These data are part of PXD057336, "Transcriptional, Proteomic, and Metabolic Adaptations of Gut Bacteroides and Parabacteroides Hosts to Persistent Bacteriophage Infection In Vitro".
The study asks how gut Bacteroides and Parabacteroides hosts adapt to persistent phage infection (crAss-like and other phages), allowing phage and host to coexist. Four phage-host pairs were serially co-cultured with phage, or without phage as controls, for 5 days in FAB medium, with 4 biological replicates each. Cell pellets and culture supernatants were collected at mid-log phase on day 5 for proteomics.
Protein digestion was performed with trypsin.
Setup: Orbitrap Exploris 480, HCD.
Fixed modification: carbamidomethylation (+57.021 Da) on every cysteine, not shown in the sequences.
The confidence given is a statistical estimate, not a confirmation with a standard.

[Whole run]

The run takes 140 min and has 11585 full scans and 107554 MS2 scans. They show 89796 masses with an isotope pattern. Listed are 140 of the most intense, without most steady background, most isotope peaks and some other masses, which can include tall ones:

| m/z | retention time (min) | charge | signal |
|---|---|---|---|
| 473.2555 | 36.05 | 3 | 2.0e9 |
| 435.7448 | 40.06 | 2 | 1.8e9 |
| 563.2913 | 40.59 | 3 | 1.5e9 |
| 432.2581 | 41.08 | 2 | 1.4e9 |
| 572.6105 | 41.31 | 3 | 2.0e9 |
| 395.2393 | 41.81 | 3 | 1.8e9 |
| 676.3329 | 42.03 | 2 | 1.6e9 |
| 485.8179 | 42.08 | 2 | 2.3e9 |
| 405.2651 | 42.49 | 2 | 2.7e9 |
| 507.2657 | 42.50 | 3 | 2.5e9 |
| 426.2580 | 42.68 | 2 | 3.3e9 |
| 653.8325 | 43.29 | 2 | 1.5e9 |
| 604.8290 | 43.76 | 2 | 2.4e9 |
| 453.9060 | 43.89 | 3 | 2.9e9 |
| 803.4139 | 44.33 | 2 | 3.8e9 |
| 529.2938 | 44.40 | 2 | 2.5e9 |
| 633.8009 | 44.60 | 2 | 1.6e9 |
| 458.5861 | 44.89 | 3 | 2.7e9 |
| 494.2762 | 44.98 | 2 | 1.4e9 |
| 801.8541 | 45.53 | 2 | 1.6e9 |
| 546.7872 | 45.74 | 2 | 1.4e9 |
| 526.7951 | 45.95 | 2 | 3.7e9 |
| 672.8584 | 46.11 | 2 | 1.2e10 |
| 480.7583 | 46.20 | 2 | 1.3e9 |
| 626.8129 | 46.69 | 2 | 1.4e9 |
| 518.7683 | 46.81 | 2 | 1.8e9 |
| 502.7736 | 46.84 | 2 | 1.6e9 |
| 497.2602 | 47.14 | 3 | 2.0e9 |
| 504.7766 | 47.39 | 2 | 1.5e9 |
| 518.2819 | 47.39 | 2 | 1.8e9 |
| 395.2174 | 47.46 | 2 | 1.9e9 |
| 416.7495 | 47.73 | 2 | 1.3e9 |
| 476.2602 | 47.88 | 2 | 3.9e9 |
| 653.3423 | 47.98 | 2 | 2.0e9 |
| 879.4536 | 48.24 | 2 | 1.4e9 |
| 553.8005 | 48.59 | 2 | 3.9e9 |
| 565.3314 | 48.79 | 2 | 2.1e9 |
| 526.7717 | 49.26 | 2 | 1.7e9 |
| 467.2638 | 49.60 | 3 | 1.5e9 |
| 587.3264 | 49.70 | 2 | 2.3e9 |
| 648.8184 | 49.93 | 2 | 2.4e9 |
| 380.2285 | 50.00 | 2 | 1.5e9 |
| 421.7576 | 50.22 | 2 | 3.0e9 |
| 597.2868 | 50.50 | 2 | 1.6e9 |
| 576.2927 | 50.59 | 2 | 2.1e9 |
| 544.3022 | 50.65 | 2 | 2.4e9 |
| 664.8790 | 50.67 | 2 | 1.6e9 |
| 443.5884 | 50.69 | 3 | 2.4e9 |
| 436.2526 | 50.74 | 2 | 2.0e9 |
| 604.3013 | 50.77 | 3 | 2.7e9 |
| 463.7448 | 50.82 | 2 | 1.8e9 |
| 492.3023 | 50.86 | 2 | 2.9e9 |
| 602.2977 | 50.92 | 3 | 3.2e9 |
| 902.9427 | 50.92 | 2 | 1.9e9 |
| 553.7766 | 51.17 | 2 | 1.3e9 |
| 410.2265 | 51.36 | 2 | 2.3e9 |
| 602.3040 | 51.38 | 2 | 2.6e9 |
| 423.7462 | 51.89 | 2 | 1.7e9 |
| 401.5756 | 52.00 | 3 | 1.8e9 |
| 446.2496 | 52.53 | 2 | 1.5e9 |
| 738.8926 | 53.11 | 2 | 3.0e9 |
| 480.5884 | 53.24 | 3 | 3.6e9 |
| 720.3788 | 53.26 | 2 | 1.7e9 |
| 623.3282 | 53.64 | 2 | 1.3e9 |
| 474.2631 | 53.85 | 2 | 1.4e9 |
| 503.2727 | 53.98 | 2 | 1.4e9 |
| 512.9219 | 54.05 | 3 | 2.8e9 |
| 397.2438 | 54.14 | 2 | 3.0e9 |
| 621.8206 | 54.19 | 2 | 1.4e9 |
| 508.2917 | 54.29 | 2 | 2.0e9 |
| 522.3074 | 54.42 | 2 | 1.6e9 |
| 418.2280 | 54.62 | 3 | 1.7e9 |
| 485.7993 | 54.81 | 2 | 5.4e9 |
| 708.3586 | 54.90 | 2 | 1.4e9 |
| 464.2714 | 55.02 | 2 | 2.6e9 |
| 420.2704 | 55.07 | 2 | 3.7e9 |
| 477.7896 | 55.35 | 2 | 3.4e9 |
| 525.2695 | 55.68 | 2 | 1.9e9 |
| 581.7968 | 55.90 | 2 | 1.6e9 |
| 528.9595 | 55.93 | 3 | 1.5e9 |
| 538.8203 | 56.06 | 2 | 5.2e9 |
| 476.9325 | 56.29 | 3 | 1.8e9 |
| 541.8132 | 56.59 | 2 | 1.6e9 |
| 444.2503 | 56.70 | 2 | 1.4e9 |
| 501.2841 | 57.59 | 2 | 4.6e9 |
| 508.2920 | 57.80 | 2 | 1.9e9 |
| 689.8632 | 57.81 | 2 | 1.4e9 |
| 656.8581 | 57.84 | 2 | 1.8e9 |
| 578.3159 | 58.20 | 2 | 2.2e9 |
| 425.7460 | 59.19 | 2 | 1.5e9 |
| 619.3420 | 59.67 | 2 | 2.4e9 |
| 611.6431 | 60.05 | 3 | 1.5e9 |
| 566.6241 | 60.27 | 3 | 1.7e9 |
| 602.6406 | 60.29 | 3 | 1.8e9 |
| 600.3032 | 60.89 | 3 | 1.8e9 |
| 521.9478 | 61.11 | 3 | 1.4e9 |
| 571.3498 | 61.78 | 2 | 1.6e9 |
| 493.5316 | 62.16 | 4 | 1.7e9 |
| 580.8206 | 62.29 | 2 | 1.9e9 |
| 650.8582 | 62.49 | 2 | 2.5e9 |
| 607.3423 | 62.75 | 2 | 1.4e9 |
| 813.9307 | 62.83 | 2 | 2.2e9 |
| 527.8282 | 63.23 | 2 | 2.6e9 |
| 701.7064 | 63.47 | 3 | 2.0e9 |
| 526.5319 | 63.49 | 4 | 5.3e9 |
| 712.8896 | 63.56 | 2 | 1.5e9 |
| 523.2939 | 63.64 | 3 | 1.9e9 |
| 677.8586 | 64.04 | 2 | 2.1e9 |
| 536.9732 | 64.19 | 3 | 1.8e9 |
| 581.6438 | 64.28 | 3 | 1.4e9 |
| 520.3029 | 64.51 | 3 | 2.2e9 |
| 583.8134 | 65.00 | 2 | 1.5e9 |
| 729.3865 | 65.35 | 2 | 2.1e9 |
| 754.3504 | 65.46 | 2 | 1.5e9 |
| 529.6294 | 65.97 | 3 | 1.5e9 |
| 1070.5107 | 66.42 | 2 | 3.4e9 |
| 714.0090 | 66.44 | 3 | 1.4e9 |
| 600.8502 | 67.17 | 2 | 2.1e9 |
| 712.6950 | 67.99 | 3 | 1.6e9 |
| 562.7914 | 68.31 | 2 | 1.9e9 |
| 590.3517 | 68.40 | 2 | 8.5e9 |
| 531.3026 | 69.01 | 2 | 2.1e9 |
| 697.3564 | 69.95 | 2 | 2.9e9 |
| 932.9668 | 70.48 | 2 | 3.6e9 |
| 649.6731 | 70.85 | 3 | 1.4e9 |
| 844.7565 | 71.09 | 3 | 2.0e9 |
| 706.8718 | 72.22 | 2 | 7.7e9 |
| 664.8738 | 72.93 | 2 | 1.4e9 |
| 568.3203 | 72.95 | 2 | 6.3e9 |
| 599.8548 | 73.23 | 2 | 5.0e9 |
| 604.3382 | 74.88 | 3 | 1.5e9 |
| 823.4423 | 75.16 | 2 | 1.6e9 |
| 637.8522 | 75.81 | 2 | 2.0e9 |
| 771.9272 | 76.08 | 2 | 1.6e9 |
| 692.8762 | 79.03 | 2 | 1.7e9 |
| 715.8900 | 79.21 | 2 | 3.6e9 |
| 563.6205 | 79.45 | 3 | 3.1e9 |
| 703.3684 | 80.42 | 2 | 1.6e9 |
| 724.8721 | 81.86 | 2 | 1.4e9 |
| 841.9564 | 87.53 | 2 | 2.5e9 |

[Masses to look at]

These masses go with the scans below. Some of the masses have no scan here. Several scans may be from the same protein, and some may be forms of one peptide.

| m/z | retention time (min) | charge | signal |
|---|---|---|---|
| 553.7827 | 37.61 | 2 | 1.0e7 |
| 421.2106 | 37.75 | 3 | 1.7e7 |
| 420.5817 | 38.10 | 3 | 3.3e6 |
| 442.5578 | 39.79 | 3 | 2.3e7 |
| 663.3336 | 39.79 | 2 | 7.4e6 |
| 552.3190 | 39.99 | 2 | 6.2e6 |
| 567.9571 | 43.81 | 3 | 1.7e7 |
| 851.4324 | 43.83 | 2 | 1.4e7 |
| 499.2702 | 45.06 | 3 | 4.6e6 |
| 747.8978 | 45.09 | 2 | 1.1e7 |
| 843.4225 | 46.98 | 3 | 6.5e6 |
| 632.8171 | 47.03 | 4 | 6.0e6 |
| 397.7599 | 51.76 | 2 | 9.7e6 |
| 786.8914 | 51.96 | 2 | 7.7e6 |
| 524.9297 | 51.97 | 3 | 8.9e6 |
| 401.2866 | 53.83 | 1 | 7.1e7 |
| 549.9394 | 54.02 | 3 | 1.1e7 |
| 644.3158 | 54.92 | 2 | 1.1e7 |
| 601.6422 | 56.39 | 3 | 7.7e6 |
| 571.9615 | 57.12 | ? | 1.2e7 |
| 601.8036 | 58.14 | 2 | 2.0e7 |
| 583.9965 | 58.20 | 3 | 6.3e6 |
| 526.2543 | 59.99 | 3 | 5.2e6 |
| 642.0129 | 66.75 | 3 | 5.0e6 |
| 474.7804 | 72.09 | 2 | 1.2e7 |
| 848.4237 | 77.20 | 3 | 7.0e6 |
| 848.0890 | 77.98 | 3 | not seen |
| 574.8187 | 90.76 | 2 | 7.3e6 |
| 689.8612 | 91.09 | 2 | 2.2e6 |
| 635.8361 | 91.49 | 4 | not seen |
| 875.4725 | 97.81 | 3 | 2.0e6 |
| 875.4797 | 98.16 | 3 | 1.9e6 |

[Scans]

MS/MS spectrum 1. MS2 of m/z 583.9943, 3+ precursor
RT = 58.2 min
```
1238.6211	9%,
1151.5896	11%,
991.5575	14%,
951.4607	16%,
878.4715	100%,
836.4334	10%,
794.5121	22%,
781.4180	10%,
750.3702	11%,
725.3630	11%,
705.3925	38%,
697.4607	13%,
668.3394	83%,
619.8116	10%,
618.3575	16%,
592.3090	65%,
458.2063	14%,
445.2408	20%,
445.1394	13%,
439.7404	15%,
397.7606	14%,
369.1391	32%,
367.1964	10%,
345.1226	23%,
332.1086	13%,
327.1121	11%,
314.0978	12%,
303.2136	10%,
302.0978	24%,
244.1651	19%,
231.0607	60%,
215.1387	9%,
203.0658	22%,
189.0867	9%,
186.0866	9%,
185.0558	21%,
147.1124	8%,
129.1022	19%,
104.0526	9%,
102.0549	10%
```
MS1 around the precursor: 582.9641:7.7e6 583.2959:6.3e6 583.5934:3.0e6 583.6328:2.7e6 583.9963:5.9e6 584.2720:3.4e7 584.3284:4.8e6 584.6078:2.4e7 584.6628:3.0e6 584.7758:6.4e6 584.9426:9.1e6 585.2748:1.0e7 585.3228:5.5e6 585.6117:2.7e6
Suggested sequence: IEKEINNDPPLLINK
How sure: 90%
Source protein: DNA mismatch repair protein MutS (mutS_5, A0A6N2WWG2, Bacteroides intestinalis)
Ion assignments:
794.5121: y7
244.1651: y4(2+)
129.1022: y1-18
397.7606: y7(2+)
697.4607: y6
102.0549: E immonium
215.1387: a2
147.1124: y1
Another precursor seems to contribute: DDANPSCLPYSIDRK/3 at m/z 584.27, with b2 231.0607, b3 302.0978, y2 303.2136, y5 618.3575, y6 781.4180, y7 878.4715, y8 991.5575, y9 1151.5896, y10 1238.6211

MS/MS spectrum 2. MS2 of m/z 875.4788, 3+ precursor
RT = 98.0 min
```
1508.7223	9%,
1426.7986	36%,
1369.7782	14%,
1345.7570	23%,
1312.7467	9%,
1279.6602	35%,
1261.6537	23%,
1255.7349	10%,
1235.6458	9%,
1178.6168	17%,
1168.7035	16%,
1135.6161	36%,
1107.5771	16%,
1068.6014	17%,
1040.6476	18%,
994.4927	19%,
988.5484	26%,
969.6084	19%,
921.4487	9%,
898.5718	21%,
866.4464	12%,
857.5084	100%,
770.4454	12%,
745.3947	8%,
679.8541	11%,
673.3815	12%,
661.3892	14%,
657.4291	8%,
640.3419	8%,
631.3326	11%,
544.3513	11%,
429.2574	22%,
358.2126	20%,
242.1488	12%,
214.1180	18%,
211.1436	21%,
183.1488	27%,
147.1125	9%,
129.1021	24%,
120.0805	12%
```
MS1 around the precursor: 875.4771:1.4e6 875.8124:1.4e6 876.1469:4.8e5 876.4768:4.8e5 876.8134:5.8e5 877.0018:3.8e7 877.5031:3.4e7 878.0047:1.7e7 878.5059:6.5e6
Suggested sequence: AGLITTDHGQIATPIFMPVGTVGTVK
How sure: 90%
Source protein: Queuine tRNA-ribosyltransferase (tgt, A0A6N2XMN1, Bacteroides intestinalis)
Ion assignments:
857.5084: y9
1135.6161: y11
1279.6602: b13
183.1488: int PI-28
988.5484: y10
129.1021: y1-18
1261.6537: b13-18
1345.7570: y13
429.2574: y9(2+)
211.1436: int PI
358.2126: int PIF
994.4927: b10
1178.6168: b12
1107.5771: b11
661.3892: y7
242.1488: b3
673.3815: y13(2+)
120.0805: F immonium
679.8541: b14-18(2+)
631.3326: b13-18(2+)
147.1125: y1
745.3947: b15(2+)
640.3419: b13(2+)

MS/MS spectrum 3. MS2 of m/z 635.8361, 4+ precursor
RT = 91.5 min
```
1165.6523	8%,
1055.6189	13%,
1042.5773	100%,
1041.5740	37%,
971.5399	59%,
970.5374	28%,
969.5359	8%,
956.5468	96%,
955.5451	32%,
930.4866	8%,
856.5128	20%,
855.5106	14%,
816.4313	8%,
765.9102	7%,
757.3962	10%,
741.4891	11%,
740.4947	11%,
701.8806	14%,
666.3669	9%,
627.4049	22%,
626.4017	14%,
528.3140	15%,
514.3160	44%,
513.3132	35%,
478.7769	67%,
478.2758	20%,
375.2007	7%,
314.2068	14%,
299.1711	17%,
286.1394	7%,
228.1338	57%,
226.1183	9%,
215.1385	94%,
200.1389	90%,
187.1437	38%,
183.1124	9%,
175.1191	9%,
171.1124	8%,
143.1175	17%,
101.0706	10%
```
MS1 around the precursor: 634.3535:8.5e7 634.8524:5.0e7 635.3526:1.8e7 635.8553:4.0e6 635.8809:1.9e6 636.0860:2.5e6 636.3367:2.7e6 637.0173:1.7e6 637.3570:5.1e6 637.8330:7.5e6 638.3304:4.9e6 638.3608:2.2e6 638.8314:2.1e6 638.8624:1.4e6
Suggested sequence: unknown

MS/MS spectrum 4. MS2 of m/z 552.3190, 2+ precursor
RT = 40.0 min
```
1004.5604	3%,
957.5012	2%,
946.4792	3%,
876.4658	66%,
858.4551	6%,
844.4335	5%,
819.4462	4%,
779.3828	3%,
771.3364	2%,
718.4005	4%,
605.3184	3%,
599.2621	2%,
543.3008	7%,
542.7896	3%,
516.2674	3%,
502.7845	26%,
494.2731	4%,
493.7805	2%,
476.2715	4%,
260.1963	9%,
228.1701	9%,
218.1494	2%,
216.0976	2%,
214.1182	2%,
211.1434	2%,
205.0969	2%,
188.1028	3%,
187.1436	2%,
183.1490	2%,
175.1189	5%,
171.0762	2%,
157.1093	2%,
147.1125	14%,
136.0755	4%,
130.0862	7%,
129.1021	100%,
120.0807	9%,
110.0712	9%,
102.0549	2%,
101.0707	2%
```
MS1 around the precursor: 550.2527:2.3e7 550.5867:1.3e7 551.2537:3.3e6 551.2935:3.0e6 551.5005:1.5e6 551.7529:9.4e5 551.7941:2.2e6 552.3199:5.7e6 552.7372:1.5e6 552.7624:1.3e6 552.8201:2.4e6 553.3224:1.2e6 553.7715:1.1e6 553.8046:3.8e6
Suggested sequence: VKGTLESELK
How sure: 99%
Source protein: ATP-binding protein (DWX27_24255, A0A414ZSP6, Bacteroides intestinalis)
Ion assignments:
129.1021: y1-18
876.4658: y8
502.7845: y9(2+)
147.1125: y1
260.1963: y2
228.1701: b2
130.0862: y1-17
858.4551: y8-18
844.4335: b8
819.4462: y7
718.4005: y6
476.2715: y4
494.2731: y9-17(2+)
1004.5604: y9
605.3184: y5
102.0549: E immonium
493.7805: y9-18(2+)
211.1434: b2-17

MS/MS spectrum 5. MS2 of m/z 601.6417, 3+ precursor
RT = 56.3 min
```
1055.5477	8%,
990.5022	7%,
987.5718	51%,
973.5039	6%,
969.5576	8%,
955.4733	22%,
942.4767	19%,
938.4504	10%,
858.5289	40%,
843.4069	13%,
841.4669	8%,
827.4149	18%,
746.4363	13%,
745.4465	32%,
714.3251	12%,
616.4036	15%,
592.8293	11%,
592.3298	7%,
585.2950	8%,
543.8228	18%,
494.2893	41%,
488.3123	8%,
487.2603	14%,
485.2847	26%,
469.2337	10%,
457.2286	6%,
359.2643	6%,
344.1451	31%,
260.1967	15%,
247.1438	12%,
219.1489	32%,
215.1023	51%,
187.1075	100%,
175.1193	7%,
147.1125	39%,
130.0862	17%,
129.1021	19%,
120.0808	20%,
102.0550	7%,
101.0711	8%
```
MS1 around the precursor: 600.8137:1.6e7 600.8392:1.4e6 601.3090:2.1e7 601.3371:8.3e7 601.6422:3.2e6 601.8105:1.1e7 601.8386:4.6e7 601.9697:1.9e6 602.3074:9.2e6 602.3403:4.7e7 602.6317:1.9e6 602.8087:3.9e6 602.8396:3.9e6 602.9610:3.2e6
Suggested sequence: METNNLTAPIAVEKDR selected as M+1
How sure: 30%
Runners-up: VEDRLDAYIDFYRK - 5%
Different peptides fit this precursor.
Source protein: ATP-binding protein (DWX27_24255, A0A414ZSP6, Bacteroides intestinalis), if the peptide is right
Ion assignments for the leading candidate:
827.4149: y15-17(2+)
102.0550: E immonium
175.1193: y1

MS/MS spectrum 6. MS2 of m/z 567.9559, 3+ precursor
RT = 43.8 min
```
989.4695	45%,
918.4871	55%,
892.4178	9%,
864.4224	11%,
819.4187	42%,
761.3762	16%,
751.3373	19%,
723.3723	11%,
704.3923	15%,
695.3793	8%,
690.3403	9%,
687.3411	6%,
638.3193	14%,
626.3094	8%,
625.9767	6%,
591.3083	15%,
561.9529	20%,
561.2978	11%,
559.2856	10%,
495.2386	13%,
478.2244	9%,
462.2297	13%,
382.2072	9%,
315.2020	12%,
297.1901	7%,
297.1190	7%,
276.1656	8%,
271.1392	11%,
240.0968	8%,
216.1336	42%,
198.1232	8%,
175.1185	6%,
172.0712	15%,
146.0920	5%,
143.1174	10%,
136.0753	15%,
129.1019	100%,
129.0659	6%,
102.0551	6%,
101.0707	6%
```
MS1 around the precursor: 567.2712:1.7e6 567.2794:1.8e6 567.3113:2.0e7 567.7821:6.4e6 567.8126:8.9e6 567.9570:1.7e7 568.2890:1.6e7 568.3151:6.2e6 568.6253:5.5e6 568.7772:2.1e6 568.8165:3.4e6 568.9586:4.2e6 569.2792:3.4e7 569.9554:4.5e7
Suggested sequence: QQGIASKPMAEVGETR
How sure: 99%
Source protein: DNA mismatch repair protein MutS (mutS_5, A0A6N2WWG2, Bacteroides intestinalis)
Ion assignments:
989.4695: y9
561.9529: p-18(3+)
761.3762: y7
638.3193: y12(2+)
462.2297: y4
495.2386: y9(2+)
723.3723: y14(2+)
561.2978: y5
559.2856: y10(2+)
690.3403: y6
892.4178: y8
276.1656: y2
240.0968: b2-17
695.3793: b7-18
297.1190: b3-17
175.1185: y1
101.0707: a1
102.0551: E immonium
Another precursor seems to contribute: SKVDLLESSR/2 at m/z 567.31, with b2 216.1336, b3 315.2020, y4 478.2244, y5 591.3083, y6 704.3923, y7 819.4187, y8 918.4871

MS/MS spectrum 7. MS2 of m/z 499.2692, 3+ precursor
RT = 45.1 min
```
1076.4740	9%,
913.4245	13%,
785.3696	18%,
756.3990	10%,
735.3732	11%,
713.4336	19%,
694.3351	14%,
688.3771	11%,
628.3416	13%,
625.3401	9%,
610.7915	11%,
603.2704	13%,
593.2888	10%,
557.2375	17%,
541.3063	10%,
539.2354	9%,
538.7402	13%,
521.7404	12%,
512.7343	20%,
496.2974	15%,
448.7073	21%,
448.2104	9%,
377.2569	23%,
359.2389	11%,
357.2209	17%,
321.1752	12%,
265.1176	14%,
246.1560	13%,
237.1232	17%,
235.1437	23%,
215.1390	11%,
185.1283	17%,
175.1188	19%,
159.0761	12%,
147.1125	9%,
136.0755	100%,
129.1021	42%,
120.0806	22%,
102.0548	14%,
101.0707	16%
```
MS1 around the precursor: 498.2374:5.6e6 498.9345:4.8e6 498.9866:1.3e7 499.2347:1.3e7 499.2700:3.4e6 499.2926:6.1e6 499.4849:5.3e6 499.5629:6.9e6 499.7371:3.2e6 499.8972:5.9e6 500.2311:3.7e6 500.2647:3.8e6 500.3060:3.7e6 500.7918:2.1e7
Suggested sequence: KGQNLFITGSSGTGK selected as M+1
How sure: 90%
Source protein: ATP-binding protein (DWX27_24255, A0A414ZSP6, Bacteroides intestinalis)
Ion assignments:
129.1021: y1-18
120.0806: F immonium
101.0707: Q immonium
694.3351: y8
688.3771: b6
541.3063: b5
593.2888: y7
147.1125: y1

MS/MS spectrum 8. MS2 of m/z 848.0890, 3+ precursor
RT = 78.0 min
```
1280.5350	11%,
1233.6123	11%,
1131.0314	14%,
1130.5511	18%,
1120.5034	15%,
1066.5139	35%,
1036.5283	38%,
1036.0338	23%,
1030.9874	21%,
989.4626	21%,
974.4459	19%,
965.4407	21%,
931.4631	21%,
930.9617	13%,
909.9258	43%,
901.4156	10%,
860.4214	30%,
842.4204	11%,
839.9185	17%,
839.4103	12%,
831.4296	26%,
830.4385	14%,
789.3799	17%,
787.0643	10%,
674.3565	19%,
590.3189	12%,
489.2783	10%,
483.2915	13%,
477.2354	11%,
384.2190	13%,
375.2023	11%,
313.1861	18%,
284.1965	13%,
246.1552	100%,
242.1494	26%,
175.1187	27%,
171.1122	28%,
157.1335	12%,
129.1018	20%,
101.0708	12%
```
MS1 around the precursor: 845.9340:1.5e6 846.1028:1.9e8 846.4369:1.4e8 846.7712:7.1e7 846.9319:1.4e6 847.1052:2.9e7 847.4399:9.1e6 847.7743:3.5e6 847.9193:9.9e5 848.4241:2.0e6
Suggested sequence: VALQAIEPIKQACMEADNASLNR
How sure: 90%
Source protein: a variant or close relative of DNA mismatch repair protein MutS (mutS_5, A0A6N2WWG2, Bacteroides intestinalis)
Ion assignments:
860.4214: y8
171.1122: b2
175.1187: y1
965.4407: y17-17(2+)
989.4626: y9
674.3565: y6
313.1861: int ALQ
789.3799: y7
1120.5034: y10
284.1965: b3
483.2915: b5
101.0708: Q immonium
1280.5350: y11
842.4204: p-17(3+)
489.2783: y4

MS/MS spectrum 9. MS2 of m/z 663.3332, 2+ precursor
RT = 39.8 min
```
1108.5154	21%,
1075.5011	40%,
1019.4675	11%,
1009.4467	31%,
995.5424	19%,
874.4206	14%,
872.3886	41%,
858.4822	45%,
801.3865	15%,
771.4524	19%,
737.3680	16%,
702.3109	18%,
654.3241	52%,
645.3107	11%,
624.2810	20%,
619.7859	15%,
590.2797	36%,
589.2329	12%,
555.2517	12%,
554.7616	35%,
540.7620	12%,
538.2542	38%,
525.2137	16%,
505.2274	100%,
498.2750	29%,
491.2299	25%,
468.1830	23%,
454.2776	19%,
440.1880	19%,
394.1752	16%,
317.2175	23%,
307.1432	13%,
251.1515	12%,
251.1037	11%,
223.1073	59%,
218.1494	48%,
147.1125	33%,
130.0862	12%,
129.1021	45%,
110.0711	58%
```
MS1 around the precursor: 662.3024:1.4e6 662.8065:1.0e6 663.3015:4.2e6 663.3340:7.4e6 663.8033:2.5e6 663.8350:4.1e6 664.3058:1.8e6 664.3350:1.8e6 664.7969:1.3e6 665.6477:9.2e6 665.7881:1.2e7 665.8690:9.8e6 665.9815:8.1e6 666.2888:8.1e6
Suggested sequence: GGSEHSFGIHVAK
How sure: 99%
Source protein: DNA mismatch repair protein MutS (mutS_5, A0A6N2WWG2, Bacteroides intestinalis)
Ion assignments:
505.2274: b10(2+)
110.0711: H immonium
654.3241: p-18(2+)
218.1494: y2
129.1021: y1-18
858.4822: y8
872.3886: b9
590.2797: b12(2+)
554.7616: b11(2+)
147.1125: y1
1009.4467: b10
498.2750: y9(2+)
317.2175: y3
468.1830: b5
1108.5154: b11
454.2776: y4
440.1880: a5
771.4524: y7
995.5424: y9
130.0862: y1-17
251.1515: int IH
Another precursor seems to contribute: SYGGSHIVMSCK/2 at m/z 663.30, with b2 251.1037, y2 307.1432, y3 394.1752, y4 525.2137, b6 589.2329, y5 624.2810, y6 737.3680, b8 801.3865, y7 874.4206, y10 1075.5011

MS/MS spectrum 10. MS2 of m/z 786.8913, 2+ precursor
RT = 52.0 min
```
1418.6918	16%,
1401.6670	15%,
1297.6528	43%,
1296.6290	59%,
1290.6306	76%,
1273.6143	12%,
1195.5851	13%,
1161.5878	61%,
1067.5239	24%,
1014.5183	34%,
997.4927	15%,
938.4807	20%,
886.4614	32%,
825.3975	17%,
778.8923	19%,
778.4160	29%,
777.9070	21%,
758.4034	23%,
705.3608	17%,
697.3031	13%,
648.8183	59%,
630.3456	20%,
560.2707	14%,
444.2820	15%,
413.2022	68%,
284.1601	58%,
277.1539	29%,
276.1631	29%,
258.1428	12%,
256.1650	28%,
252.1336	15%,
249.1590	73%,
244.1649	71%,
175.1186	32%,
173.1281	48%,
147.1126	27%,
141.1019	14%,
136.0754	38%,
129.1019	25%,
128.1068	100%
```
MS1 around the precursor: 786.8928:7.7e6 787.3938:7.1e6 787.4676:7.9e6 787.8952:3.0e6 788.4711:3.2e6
Suggested sequence: YITQELKEYEEK
How sure: 99%
Source protein: DNA mismatch repair protein MutS (mutS_5, A0A6N2WWG2, Bacteroides intestinalis)
Ion assignments:
249.1590: a2
413.2022: y6(2+)
648.8183: y10(2+)
1296.6290: y10
136.0754: Y immonium
277.1539: b2
147.1126: y1
129.1019: y1-18
1067.5239: y8
938.4807: y7
825.3975: y6
705.3608: y11(2+)
697.3031: y5
1195.5851: y9
258.1428: y2-18

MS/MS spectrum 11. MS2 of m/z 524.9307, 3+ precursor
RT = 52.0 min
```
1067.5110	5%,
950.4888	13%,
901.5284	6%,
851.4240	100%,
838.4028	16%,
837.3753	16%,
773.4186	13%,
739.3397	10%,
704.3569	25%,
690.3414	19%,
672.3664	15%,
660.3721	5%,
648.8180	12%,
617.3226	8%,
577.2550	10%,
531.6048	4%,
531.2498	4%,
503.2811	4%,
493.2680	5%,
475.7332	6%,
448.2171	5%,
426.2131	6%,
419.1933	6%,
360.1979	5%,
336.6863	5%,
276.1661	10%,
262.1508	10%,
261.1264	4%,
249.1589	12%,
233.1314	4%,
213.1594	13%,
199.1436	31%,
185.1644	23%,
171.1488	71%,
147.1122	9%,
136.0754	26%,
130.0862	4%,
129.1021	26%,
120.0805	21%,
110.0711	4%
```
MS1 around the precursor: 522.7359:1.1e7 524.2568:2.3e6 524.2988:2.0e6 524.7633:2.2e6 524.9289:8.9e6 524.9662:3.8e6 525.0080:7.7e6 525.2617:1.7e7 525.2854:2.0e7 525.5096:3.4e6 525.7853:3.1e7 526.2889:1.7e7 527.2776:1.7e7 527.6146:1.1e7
Same neutral mass as scan 10, in a different charge state and at about the same time. Shared peaks include that scan's y1, y8 and y10(2+).
Suggested sequence: YITQELKEYEEK
How sure: 90%
Source protein: DNA mismatch repair protein MutS (mutS_5, A0A6N2WWG2, Bacteroides intestinalis)
Ion assignments:
129.1021: y1-18
136.0754: Y immonium
648.8180: y10(2+)
249.1589: a2
147.1122: y1
1067.5110: y8
360.1979: b3-18
130.0862: y1-17
Another precursor seems to contribute: VVFSNLQDK/2 at m/z 525.28, with b2 199.1436, y4 503.2811, y5 617.3226, b6 660.3721, y6 704.3569, y7 851.4240, y8 950.4888

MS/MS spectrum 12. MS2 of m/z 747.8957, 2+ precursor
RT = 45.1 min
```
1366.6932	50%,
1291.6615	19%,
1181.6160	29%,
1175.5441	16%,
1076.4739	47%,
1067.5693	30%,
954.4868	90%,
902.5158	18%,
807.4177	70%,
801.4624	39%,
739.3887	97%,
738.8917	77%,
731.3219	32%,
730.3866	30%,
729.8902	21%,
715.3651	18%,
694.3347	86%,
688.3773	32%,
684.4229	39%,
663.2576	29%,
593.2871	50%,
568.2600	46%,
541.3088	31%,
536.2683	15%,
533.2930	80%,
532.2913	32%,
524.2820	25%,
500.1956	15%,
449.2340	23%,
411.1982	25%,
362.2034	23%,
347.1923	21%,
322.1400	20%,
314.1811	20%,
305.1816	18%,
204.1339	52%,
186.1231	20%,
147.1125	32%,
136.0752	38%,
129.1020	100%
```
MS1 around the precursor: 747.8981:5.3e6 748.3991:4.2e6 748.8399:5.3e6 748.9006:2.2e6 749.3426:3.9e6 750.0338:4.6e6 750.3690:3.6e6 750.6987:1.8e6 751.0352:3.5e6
Suggested sequence: KGQNLFITGSSGTGK
How sure: 99%
Source protein: ATP-binding protein (DWX27_24255, A0A414ZSP6, Bacteroides intestinalis)
Ion assignments:
129.1020: y1-18
739.3887: p-17(2+)
954.4868: y10
694.3347: y8
738.8917: p-18(2+)
807.4177: y9
204.1339: y2
593.2871: y7
1366.6932: y14
801.4624: b7
688.3773: b6
147.1125: y1
541.3088: b5
1067.5693: y11
1181.6160: y12
411.1982: b4-17
524.2820: b5-17
362.2034: y4
449.2340: y5
314.1811: b3
186.1231: b2
1291.6615: b13
305.1816: y3
902.5158: b8
536.2683: y6

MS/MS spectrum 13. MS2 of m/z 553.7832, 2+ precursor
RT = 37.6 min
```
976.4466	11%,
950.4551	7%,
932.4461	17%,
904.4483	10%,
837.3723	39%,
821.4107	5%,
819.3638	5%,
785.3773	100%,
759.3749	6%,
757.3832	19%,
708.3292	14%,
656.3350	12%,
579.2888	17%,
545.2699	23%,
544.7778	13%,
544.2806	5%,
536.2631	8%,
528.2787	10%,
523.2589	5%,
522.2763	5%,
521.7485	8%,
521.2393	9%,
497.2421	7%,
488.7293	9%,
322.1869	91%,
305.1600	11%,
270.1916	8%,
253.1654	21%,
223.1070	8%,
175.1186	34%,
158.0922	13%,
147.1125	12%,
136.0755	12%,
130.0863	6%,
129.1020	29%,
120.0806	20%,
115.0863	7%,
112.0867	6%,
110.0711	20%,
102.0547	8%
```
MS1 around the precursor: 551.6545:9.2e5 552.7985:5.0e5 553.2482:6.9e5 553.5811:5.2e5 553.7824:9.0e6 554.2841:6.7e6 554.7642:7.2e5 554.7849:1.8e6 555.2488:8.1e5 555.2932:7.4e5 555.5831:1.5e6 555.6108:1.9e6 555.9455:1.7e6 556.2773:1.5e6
Suggested sequence: LREEGAEFR
How sure: 99%
Source protein: Queuine tRNA-ribosyltransferase (tgt, A0A6N2XMN1, Bacteroides intestinalis)
Ion assignments:
785.3773: b7
322.1869: y2
837.3723: y7
175.1186: y1
545.2699: p-17(2+)
253.1654: b2-17
120.0806: F immonium
757.3832: a7
579.2888: y5
932.4461: b8
708.3292: y6
544.7778: p-18(2+)
158.0922: y1-17
656.3350: b6
305.1600: y2-17
976.4466: y8-17
528.2787: b4
904.4483: a8
488.7293: y8-17(2+)
270.1916: b2
102.0547: E immonium
497.2421: y8(2+)
112.0867: R-17 immonium
819.3638: y7-18

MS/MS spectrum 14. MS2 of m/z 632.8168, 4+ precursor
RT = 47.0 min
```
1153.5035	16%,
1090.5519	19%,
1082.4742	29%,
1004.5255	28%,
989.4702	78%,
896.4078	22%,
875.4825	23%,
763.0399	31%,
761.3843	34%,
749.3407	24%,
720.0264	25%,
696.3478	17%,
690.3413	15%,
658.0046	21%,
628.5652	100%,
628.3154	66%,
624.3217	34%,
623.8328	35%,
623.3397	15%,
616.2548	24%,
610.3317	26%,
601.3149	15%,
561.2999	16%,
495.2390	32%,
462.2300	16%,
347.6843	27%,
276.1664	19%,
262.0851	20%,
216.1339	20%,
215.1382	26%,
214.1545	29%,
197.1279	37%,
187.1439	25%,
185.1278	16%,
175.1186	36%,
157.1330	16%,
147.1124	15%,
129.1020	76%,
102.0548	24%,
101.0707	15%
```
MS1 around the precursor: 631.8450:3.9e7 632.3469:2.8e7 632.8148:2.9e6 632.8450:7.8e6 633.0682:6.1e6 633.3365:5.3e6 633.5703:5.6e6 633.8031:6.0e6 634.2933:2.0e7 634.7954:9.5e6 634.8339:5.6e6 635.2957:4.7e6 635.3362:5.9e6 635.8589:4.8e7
Against scan 6, the neutral mass is about 826.39 Da heavier. Shared peaks include that scan's y1, y2, y4, y5, y6, y7, y9 and y9(2+).
Suggested sequence: QLEADNRQQGIASKPMAEVGETR
How sure: 99%
Source protein: DNA mismatch repair protein MutS (mutS_5, A0A6N2WWG2, Bacteroides intestinalis)
Ion assignments:
628.5652: p-17(4+)
989.4702: y9
628.3154: p-18(4+)
175.1186: y1
761.3843: y7
495.2390: y9(2+)
763.0399: y21(3+)
214.1545: a2
720.0264: y20(3+)
102.0548: E immonium
658.0046: y18(3+)
216.1339: int SK
276.1664: y2
696.3478: y19(3+)
561.2999: y5
462.2300: y4
690.3413: y6
101.0707: a1
Another precursor seems to contribute: IADAFSNDANTK/2 at m/z 633.80, with y1 147.1124, b2 185.1278, y7 749.3407, y8 896.4078, y10 1082.4742, y11 1153.5035

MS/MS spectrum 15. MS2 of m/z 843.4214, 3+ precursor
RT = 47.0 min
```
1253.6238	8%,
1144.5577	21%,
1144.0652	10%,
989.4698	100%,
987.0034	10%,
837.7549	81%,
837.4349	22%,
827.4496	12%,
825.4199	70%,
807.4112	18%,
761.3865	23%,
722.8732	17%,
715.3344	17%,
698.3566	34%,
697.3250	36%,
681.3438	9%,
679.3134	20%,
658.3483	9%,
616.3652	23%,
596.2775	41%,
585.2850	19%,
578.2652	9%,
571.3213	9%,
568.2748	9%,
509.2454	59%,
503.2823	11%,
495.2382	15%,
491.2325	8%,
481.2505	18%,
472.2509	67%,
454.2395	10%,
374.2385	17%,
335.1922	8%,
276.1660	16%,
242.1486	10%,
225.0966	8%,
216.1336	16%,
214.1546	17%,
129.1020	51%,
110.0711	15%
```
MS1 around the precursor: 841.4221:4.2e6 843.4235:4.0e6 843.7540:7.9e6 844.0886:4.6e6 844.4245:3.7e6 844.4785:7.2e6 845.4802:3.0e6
Same neutral mass as scan 14, in a different charge state and at about the same time. Recurring here: that scan's y2, y7, y9 and y9(2+).
Suggested sequence: QLEADNRQQGIASKPMAEVGETR
How sure: 60%
Source protein: DNA mismatch repair protein MutS (mutS_5, A0A6N2WWG2, Bacteroides intestinalis), if the peptide is right
Ion assignments:
989.4698: y9
837.7549: p-17(3+)
761.3865: y7
1144.5577: y21(2+) M+1
214.1546: a2
276.1660: y2
495.2382: y9(2+)
242.1486: b2
1144.0652: y21(2+)
1253.6238: b11

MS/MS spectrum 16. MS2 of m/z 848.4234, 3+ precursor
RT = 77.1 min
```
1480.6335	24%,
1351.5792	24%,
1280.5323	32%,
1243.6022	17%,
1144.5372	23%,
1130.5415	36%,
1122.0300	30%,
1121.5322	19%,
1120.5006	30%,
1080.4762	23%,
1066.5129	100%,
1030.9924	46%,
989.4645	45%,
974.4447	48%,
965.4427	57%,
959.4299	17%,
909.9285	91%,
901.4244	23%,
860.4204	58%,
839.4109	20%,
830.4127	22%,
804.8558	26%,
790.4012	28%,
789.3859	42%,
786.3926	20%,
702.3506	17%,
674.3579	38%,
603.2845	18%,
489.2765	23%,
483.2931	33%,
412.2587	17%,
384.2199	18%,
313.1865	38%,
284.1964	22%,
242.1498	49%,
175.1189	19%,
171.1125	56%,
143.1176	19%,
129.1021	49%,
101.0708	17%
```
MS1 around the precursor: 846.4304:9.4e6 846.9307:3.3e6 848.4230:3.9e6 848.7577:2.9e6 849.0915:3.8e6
Suggested sequence: VALQAIEPIKEACMEADNASLNR
How sure: 99%
Source protein: DNA mismatch repair protein MutS (mutS_5, A0A6N2WWG2, Bacteroides intestinalis)
Ion assignments:
1066.5129: y19(2+)
909.9285: y16(2+)
860.4204: y8
965.4427: y17-18(2+)
171.1125: b2
242.1498: int LQ
974.4447: y17(2+)
1030.9924: y18(2+)
989.4645: y9
789.3859: y7
313.1865: int ALQ
674.3579: y6
1130.5415: y20(2+)
483.2931: b5
1280.5323: y11
1120.5006: y10
1122.0300: y20-17(2+)
804.8558: y14(2+)
1351.5792: y12
1480.6335: y13
901.4244: y16-17(2+)
489.2765: y4
284.1964: b3
1121.5322: y20-18(2+)
175.1189: y1
143.1176: a2
101.0708: Q immonium
412.2587: b4

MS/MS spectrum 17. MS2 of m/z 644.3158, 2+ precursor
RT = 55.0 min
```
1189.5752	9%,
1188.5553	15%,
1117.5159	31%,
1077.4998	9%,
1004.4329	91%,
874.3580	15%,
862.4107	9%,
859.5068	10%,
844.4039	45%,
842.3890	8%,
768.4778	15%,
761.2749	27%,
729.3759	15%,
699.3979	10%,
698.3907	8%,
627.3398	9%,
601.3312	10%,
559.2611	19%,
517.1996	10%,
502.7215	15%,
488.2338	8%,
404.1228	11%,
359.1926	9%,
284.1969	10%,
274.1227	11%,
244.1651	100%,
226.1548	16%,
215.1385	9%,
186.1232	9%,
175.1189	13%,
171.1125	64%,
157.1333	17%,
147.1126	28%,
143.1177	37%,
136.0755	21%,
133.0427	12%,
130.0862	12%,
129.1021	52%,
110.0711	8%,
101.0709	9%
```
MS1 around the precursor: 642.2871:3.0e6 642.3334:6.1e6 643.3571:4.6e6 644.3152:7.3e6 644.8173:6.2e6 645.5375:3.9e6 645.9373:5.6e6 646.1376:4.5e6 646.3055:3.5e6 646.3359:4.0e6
Suggested sequence: VAICDQLEDPK
How sure: 99%
Source protein: DNA mismatch repair protein MutS (mutS_5, A0A6N2WWG2, Bacteroides intestinalis)
Ion assignments:
244.1651: y2
1004.4329: y8
171.1125: b2
129.1021: y1-18
844.4039: y7
143.1177: a2
1117.5159: y9
147.1126: y1
226.1548: y2-18
1188.5553: y10
502.7215: y8(2+)
729.3759: y6
130.0862: y1-17
133.0427: C(cam) immonium
274.1227: int IC
404.1228: int CDQ
284.1969: b3
359.1926: y3
101.0709: Q immonium
488.2338: y4

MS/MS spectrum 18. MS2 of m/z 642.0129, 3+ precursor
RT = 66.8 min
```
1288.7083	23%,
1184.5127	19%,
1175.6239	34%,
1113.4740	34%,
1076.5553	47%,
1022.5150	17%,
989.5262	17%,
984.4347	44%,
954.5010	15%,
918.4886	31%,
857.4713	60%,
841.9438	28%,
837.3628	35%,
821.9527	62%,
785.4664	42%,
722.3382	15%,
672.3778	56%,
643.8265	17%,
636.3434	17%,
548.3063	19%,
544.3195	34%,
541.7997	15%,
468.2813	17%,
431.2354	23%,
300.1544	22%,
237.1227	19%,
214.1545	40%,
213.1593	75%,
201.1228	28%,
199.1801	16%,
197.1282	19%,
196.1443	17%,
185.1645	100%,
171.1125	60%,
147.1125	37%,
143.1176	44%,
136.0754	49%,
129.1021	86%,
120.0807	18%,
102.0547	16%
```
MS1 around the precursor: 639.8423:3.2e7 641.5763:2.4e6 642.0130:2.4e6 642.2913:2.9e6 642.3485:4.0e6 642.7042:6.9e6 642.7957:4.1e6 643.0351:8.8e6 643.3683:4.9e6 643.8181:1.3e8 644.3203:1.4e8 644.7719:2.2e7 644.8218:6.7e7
Suggested sequence: QIAYSGKDYLLQIQQR
How sure: 90%
Source protein: DNA mismatch repair protein MutS (mutS_5, A0A6N2WWG2, Bacteroides intestinalis)
Ion assignments:
672.3778: y5
136.0754: Y immonium
785.4664: y6
214.1545: a2
544.3195: y4
841.9438: y14(2+)
431.2354: y3
636.3434: p-17(3+)
Another precursor seems to contribute: VAEFDDALM(+15.99)EK/2 at m/z 642.29, with y1 147.1125, b2 171.1125, b3 300.1544, y6 722.3382, y7 837.3628, y8 984.4347, y9 1113.4740, y10 1184.5127

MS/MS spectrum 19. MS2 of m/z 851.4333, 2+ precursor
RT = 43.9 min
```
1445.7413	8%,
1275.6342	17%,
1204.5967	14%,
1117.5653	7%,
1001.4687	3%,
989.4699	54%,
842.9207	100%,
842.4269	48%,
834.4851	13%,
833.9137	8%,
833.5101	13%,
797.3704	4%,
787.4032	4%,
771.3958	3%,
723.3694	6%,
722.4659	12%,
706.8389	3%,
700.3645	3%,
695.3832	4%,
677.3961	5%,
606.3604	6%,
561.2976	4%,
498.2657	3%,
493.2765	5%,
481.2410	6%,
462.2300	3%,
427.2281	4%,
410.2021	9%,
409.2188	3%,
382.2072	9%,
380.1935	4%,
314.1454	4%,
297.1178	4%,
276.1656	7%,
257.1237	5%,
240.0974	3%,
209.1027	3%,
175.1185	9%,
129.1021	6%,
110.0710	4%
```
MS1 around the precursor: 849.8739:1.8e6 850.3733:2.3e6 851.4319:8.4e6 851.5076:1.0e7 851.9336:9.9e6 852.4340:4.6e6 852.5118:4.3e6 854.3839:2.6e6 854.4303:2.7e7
The same neutral mass as scan 6, at another charge and at about the same time. Shared peaks include that scan's y1, y2, y4, y5, y9 and y14(2+).
Suggested sequence: QQGIASKPMAEVGETR
How sure: 99%
Source protein: DNA mismatch repair protein MutS (mutS_5, A0A6N2WWG2, Bacteroides intestinalis)
Ion assignments:
842.9207: p-17(2+)
989.4699: y9
842.4269: p-18(2+)
1275.6342: y12
1204.5967: y11
175.1185: y1
410.2021: b4-17
1445.7413: y14
276.1656: y2
1117.5653: y10
723.3694: y14(2+)
481.2410: b5-17
257.1237: b2
695.3832: b7-18
561.2976: y5
787.4032: y15(2+)
314.1454: b3
427.2281: b4
297.1178: b3-17
409.2188: b4-18
498.2657: b5
240.0974: b2-17
462.2300: y4

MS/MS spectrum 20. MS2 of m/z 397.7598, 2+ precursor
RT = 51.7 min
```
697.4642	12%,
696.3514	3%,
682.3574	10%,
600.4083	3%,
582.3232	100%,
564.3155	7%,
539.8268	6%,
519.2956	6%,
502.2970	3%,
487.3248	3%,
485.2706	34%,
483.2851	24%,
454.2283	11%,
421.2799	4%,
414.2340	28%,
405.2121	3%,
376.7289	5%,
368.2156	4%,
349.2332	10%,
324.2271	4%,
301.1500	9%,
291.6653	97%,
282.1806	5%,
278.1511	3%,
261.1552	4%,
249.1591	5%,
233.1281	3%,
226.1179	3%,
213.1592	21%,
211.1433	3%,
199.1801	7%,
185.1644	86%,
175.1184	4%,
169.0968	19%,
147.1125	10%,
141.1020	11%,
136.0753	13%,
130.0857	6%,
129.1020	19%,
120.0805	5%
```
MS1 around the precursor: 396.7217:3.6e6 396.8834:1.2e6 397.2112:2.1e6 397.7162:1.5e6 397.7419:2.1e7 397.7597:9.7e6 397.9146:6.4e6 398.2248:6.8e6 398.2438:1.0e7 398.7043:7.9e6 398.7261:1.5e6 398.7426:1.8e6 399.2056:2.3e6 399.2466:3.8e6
Suggested sequence: PPLLINK
How sure: 90%
Source protein: DNA mismatch repair protein MutS (mutS_5, A0A6N2WWG2, Bacteroides intestinalis)
Ion assignments:
129.1020: y1-18
697.4642: y6
147.1125: y1
349.2332: y6(2+)
130.0857: y1-17
261.1552: y2
421.2799: b4
600.4083: y5
487.3248: y4

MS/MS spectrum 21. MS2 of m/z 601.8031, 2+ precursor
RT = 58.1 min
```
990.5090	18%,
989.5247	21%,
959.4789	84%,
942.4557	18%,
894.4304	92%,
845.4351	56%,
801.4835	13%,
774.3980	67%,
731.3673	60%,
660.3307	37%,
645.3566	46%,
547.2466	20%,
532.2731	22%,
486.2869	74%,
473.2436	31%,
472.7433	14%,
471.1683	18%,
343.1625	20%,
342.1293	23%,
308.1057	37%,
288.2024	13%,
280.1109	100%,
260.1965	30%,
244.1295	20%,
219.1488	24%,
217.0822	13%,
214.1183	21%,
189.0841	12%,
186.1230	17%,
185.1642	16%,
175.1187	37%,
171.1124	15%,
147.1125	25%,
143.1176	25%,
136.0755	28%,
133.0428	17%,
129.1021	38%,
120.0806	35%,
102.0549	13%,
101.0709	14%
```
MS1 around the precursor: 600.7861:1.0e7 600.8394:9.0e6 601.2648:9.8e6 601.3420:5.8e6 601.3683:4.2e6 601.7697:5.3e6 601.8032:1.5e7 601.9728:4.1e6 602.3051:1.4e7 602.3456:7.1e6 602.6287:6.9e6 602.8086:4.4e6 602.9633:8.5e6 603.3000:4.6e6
Suggested sequence: SGVNAELDELR
How sure: 99%
Source protein: DNA mismatch repair protein MutS (mutS_5, A0A6N2WWG2, Bacteroides intestinalis)
Ion assignments:
959.4789: y8
774.3980: y6
845.4351: y7
645.3566: y5
175.1187: y1
532.2731: y4
244.1295: b3
942.4557: y8-17
102.0549: E immonium
288.2024: y2
Another precursor seems to contribute: CFYALEQDR/2 at m/z 601.26, with b2 308.1057, b3 471.1683, y4 547.2466, y5 660.3307, y6 731.3673, y7 894.4304

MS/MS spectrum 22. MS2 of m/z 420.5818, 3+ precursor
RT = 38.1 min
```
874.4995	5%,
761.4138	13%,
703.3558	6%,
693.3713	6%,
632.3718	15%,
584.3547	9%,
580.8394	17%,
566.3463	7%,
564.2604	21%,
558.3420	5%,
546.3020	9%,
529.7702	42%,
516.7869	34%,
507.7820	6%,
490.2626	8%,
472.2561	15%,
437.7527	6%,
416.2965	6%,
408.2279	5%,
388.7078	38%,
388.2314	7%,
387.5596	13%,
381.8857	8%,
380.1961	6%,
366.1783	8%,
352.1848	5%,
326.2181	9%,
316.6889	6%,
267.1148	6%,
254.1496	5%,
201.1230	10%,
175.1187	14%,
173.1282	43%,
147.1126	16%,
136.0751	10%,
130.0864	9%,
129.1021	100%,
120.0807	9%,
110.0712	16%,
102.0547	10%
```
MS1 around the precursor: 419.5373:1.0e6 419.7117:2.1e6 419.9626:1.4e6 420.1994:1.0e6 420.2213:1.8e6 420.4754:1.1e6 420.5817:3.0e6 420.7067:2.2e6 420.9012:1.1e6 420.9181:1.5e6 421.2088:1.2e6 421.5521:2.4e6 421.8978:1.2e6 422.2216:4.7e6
Against scan 4, the neutral mass is about 156.10 Da heavier. Shifted by that mass, divided by the ion's charge: that scan's y2 to 416.2965 (y3 here), y4 to 632.3718 (y5 here), y5 to 761.4138 (y6 here), y6 to 874.4995 (y7 here), y9(2+) to 580.8394 (y10(2+) here).
Suggested sequence: VKGTLESELKR
How sure: 99%
Source protein: ATP-binding protein (DWX27_24255, A0A414ZSP6, Bacteroides intestinalis)
Ion assignments:
516.7869: y9(2+)
580.8394: y10(2+)
632.3718: y5
175.1187: y1
387.5596: y10(3+)
761.4138: y6
102.0547: E immonium
507.7820: y9-18(2+)
437.7527: y7(2+)
316.6889: y5(2+)
416.2965: y3
874.4995: y7

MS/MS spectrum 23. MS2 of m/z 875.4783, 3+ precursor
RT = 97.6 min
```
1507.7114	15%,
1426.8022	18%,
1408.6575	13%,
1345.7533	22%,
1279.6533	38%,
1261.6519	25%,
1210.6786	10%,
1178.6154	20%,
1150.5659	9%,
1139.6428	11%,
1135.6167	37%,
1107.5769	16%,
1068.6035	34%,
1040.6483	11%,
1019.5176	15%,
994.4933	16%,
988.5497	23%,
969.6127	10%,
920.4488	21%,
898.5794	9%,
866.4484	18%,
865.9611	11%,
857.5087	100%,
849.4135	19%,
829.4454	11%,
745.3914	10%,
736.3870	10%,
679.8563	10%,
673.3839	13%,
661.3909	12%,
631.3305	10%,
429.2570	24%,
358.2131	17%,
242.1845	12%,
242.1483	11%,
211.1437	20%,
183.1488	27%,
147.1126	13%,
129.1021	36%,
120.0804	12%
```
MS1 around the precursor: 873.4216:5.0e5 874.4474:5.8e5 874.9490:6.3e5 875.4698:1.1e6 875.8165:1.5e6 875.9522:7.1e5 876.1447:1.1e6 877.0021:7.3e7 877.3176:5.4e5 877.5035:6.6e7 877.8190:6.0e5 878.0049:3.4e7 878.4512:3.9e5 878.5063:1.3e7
Same precursor as scan 2 and at about the same time. The peaks in common include scan 2's y1, y7, y9, y9(2+), y10, y11, y13 and y13(2+).
Suggested sequence: AGLITTDHGQIATPIFMPVGTVGTVK
How sure: 90%
Source protein: Queuine tRNA-ribosyltransferase (tgt, A0A6N2XMN1, Bacteroides intestinalis)
Ion assignments:
857.5087: y9
1279.6533: b13
1135.6167: y11
129.1021: y1-18
183.1488: int PI-28
1261.6519: b13-18
429.2570: y9(2+)
988.5497: y10
1345.7533: y13
1178.6154: b12
211.1437: int PI
358.2131: int PIF
994.4933: b10
1107.5769: b11
147.1126: y1
673.3839: y13(2+)
120.0804: F immonium
661.3909: y7
242.1483: b3
679.8563: b14-18(2+)
631.3305: b13-18(2+)
Another precursor seems to contribute: IKVEEMVAGDIGCTVK/2 at m/z 874.95, with b2 242.1845, b7 829.4454, y8 849.4135, y9 920.4488, y10 1019.5176, y11 1150.5659, y14 1507.7114

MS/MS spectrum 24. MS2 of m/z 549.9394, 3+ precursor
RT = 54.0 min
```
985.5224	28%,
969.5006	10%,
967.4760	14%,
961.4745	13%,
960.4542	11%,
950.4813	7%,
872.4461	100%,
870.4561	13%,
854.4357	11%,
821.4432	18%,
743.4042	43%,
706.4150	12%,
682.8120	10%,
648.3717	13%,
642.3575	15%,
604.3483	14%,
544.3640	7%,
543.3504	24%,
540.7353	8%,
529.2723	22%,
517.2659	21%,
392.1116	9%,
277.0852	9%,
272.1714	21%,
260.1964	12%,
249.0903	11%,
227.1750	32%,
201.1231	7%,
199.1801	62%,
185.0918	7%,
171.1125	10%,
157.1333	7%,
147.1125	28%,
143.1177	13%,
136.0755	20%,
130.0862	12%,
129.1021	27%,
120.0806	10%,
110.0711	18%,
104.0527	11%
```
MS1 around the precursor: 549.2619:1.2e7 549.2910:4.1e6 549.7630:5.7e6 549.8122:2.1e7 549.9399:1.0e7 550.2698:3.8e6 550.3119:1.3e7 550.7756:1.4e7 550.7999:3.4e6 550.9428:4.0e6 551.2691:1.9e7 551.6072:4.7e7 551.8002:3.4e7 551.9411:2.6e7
Against scan 17, the neutral mass is about 360.18 Da heavier. Shared peaks include scan 17's b2 and y1. Moved by the same mass, divided by the ion's charge: that scan's y2 to 604.3483 (y5 here), y8(2+) to 682.8120 (y11(2+) here).
Suggested sequence: VAICDQLEDPKMTK
How sure: 90%
Source protein: DNA mismatch repair protein MutS (mutS_5, A0A6N2WWG2, Bacteroides intestinalis)
Ion assignments:
147.1125: y1
129.1021: y1-18
604.3483: y5
143.1177: a2
130.0862: y1-17
104.0527: M immonium
171.1125: b2
682.8120: y11(2+)
Another precursor seems to contribute: M(+15.99)EDYPSVLK/2 at m/z 549.26, with y2 260.1964, b2 277.0852, b3 392.1116, y5 543.3504, y6 706.4150, y7 821.4432, y8 950.4813

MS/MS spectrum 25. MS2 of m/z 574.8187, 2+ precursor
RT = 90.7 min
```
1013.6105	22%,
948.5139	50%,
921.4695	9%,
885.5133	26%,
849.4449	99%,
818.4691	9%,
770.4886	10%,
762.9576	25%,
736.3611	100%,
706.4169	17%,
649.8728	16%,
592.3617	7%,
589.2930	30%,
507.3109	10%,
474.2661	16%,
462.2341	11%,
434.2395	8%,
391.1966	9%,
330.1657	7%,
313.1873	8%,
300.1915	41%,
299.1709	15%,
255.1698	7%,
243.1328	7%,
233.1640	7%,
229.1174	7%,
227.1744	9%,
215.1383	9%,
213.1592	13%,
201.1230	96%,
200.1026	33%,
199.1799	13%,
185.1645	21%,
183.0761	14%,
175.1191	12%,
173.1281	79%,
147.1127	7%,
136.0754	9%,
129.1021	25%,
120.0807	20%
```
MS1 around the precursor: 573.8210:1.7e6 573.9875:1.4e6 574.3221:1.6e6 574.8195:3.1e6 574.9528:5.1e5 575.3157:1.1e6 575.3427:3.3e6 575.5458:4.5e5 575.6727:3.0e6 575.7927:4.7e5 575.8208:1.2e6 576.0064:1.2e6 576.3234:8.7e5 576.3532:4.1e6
Suggested sequence: SLVLFDELGR
How sure: 99%
Source protein: DNA mismatch repair protein MutS (mutS_5, A0A6N2WWG2, Bacteroides intestinalis)
Ion assignments:
736.3611: y6
849.4449: y7
201.1230: b2
173.1281: a2
948.5139: y8
300.1915: b3
589.2930: y5
185.1645: int LV-28
120.0807: F immonium
474.2661: y4
213.1592: int LV
175.1191: y1
215.1383: int EL-28
243.1328: int EL
Another precursor seems to contribute: AQLLDAVKDANAIIIR/3 at m/z 575.34, with b2 200.1026, b3 313.1873, y7 770.4886, y8 885.5133, y9 1013.6105

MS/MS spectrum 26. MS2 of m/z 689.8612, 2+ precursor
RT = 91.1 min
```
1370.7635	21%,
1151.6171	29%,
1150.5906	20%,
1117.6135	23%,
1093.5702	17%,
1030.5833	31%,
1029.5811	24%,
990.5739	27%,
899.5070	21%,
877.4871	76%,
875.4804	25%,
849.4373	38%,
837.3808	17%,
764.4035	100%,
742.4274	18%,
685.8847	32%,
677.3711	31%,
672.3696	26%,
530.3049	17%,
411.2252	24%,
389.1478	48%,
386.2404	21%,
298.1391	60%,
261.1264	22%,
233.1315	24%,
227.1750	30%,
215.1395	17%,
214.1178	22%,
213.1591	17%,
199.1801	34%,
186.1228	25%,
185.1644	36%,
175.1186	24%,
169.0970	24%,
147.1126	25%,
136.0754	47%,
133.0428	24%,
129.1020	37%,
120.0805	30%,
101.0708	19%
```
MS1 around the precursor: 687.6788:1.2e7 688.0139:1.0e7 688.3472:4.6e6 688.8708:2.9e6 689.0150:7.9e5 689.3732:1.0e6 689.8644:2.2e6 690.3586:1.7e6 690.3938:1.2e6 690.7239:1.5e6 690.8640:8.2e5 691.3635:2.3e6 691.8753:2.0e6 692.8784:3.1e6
Suggested sequence: LDCLLSFANVAR
How sure: 99%
Source protein: DNA mismatch repair protein MutS (mutS_5, A0A6N2WWG2, Bacteroides intestinalis)
Ion assignments:
764.4035: y7
877.4871: y8
389.1478: b3
677.3711: y6
120.0805: F immonium
990.5739: y9
133.0428: C(cam) immonium
175.1186: y1
530.3049: y5

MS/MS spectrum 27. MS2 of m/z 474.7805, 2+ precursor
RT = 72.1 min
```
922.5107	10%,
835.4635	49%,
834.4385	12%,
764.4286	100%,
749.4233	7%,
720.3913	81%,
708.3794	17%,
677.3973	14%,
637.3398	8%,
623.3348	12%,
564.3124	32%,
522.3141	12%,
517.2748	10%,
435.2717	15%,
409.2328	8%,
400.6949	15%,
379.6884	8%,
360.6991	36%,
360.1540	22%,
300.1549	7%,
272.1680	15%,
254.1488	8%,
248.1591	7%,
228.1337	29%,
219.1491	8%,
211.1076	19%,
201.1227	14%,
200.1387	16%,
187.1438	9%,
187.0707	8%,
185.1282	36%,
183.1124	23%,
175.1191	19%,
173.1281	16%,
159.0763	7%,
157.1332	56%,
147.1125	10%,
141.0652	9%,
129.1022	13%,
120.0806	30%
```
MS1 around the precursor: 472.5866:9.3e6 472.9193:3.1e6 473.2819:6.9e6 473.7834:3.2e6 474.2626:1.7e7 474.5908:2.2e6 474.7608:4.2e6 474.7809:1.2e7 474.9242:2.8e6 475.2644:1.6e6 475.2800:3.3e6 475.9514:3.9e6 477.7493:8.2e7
Suggested sequence: LASLEFIR
How sure: 99%
Source protein: ATP-binding protein (DWX27_24255, A0A414ZSP6, Bacteroides intestinalis)
Ion assignments:
764.4286: y6
157.1332: a2
835.4635: y7
185.1282: b2
564.3124: y4
120.0806: F immonium
183.1124: int SL-18
175.1191: y1
173.1281: int SL-28
435.2717: y3
201.1227: int SL
677.3973: y5
141.0652: int AS-18
254.1488: b3-18
409.2328: y7-18(2+)
159.0763: int AS
Another precursor seems to contribute: ADLAQTLADLHPR/3 at m/z 474.26, with b2 187.0707, b3 300.1549, y4 522.3141, y5 637.3398, y6 708.3794, y8 922.5107

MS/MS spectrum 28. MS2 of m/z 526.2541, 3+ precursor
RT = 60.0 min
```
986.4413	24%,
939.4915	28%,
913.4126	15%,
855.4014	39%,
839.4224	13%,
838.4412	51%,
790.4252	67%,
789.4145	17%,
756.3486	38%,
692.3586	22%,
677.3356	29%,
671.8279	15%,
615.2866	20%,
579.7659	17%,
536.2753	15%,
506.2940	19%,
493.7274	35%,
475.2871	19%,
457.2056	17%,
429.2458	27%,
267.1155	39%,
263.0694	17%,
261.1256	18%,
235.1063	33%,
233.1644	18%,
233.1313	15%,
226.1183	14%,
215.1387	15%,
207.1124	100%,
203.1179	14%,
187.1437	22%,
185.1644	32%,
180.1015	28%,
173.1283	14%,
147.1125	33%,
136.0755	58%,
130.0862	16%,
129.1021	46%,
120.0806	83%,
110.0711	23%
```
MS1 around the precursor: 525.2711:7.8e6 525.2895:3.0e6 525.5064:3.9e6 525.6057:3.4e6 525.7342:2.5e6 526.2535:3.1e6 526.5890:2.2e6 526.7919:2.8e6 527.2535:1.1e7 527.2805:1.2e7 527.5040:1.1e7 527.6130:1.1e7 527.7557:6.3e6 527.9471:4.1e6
Suggested sequence: SFLATAMGYEACKK
How sure: 90%
Source protein: ATP-binding protein (DWX27_24255, A0A414ZSP6, Bacteroides intestinalis)
Ion assignments:
207.1124: a2
120.0806: F immonium
136.0755: Y immonium
129.1021: y1-18
855.4014: y7
493.7274: y8(2+)
147.1125: y1
235.1063: b2
986.4413: y8
615.2866: y11(2+)
579.7659: y10(2+)
130.0862: y1-17
671.8279: y12(2+)

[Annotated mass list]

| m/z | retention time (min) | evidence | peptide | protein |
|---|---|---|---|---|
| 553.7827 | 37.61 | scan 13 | LREEGAEFR | tgt |
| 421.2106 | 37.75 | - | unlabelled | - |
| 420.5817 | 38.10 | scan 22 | VKGTLESELKR | ATP-binding protein (A0A414ZSP6) |
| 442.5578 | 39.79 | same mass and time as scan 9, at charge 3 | GGSEHSFGIHVAK | DNA mismatch repair protein MutS (A0A6N2WWG2) |
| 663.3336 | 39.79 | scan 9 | GGSEHSFGIHVAK | DNA mismatch repair protein MutS (A0A6N2WWG2) |
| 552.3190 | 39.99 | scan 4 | VKGTLESELK | ATP-binding protein (A0A414ZSP6) |
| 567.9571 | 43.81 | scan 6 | QQGIASKPMAEVGETR | DNA mismatch repair protein MutS (A0A6N2WWG2) |
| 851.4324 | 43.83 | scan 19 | QQGIASKPMAEVGETR | DNA mismatch repair protein MutS (A0A6N2WWG2) |
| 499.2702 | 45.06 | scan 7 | KGQNLFITGSSGTGK selected as M+1 | ATP-binding protein (A0A414ZSP6) |
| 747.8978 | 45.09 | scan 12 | KGQNLFITGSSGTGK | ATP-binding protein (A0A414ZSP6) |
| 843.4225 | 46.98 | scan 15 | QLEADNRQQGIASKPMAEVGETR (uncertain) | DNA mismatch repair protein MutS (A0A6N2WWG2), if the peptide is right |
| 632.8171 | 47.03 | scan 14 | QLEADNRQQGIASKPMAEVGETR | DNA mismatch repair protein MutS (A0A6N2WWG2) |
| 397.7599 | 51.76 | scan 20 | PPLLINK | DNA mismatch repair protein MutS (A0A6N2WWG2) |
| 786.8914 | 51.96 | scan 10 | YITQELKEYEEK | DNA mismatch repair protein MutS (A0A6N2WWG2) |
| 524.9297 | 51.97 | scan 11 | YITQELKEYEEK | DNA mismatch repair protein MutS (A0A6N2WWG2) |
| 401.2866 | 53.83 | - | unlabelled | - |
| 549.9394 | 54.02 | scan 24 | VAICDQLEDPKMTK | DNA mismatch repair protein MutS (A0A6N2WWG2) |
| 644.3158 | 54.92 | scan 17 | VAICDQLEDPK | DNA mismatch repair protein MutS (A0A6N2WWG2) |
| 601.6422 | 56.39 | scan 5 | METNNLTAPIAVEKDR selected as M+1 (only a guess) | ATP-binding protein (A0A414ZSP6), if the peptide is right |
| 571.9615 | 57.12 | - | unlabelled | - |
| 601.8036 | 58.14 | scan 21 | SGVNAELDELR | DNA mismatch repair protein MutS (A0A6N2WWG2) |
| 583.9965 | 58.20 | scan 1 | IEKEINNDPPLLINK | DNA mismatch repair protein MutS (A0A6N2WWG2) |
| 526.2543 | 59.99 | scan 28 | SFLATAMGYEACKK | ATP-binding protein (A0A414ZSP6) |
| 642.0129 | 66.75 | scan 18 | QIAYSGKDYLLQIQQR | DNA mismatch repair protein MutS (A0A6N2WWG2) |
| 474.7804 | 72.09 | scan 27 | LASLEFIR | ATP-binding protein (A0A414ZSP6) |
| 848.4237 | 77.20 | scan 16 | VALQAIEPIKEACMEADNASLNR | DNA mismatch repair protein MutS (A0A6N2WWG2) |
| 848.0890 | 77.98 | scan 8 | VALQAIEPIKQACMEADNASLNR | a variant or close relative of DNA mismatch repair protein MutS (A0A6N2WWG2) |
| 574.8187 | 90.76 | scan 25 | SLVLFDELGR | DNA mismatch repair protein MutS (A0A6N2WWG2) |
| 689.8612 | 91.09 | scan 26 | LDCLLSFANVAR | DNA mismatch repair protein MutS (A0A6N2WWG2) |
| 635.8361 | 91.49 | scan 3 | unlabelled | - |
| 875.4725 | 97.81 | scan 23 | AGLITTDHGQIATPIFMPVGTVGTVK | tgt |
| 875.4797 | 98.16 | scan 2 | AGLITTDHGQIATPIFMPVGTVGTVK | tgt |

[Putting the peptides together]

- Scans 1, 6, 8, 9, 10, 11, 14, 16, 17, 18, 19, 20, 21, 24, 25 and 26: 14 peptides of DNA mismatch repair protein MutS (mutS_5, A0A6N2WWG2, Bacteroides intestinalis) or of its close relatives. Scan 15 may belong here too.
- Scans 2, 13 and 23: 2 peptides of Queuine tRNA-ribosyltransferase (tgt, A0A6N2XMN1, Bacteroides intestinalis). These scans cover residues 16-41 and 107-115 of its 376 residues.
- Scans 4, 7, 12, 22, 27 and 28: 5 peptides of ATP-binding protein (DWX27_24255, A0A414ZSP6, Bacteroides intestinalis). These scans cover residues 104-140 and 161-171 of its 260 residues. Scan 5 may belong here too.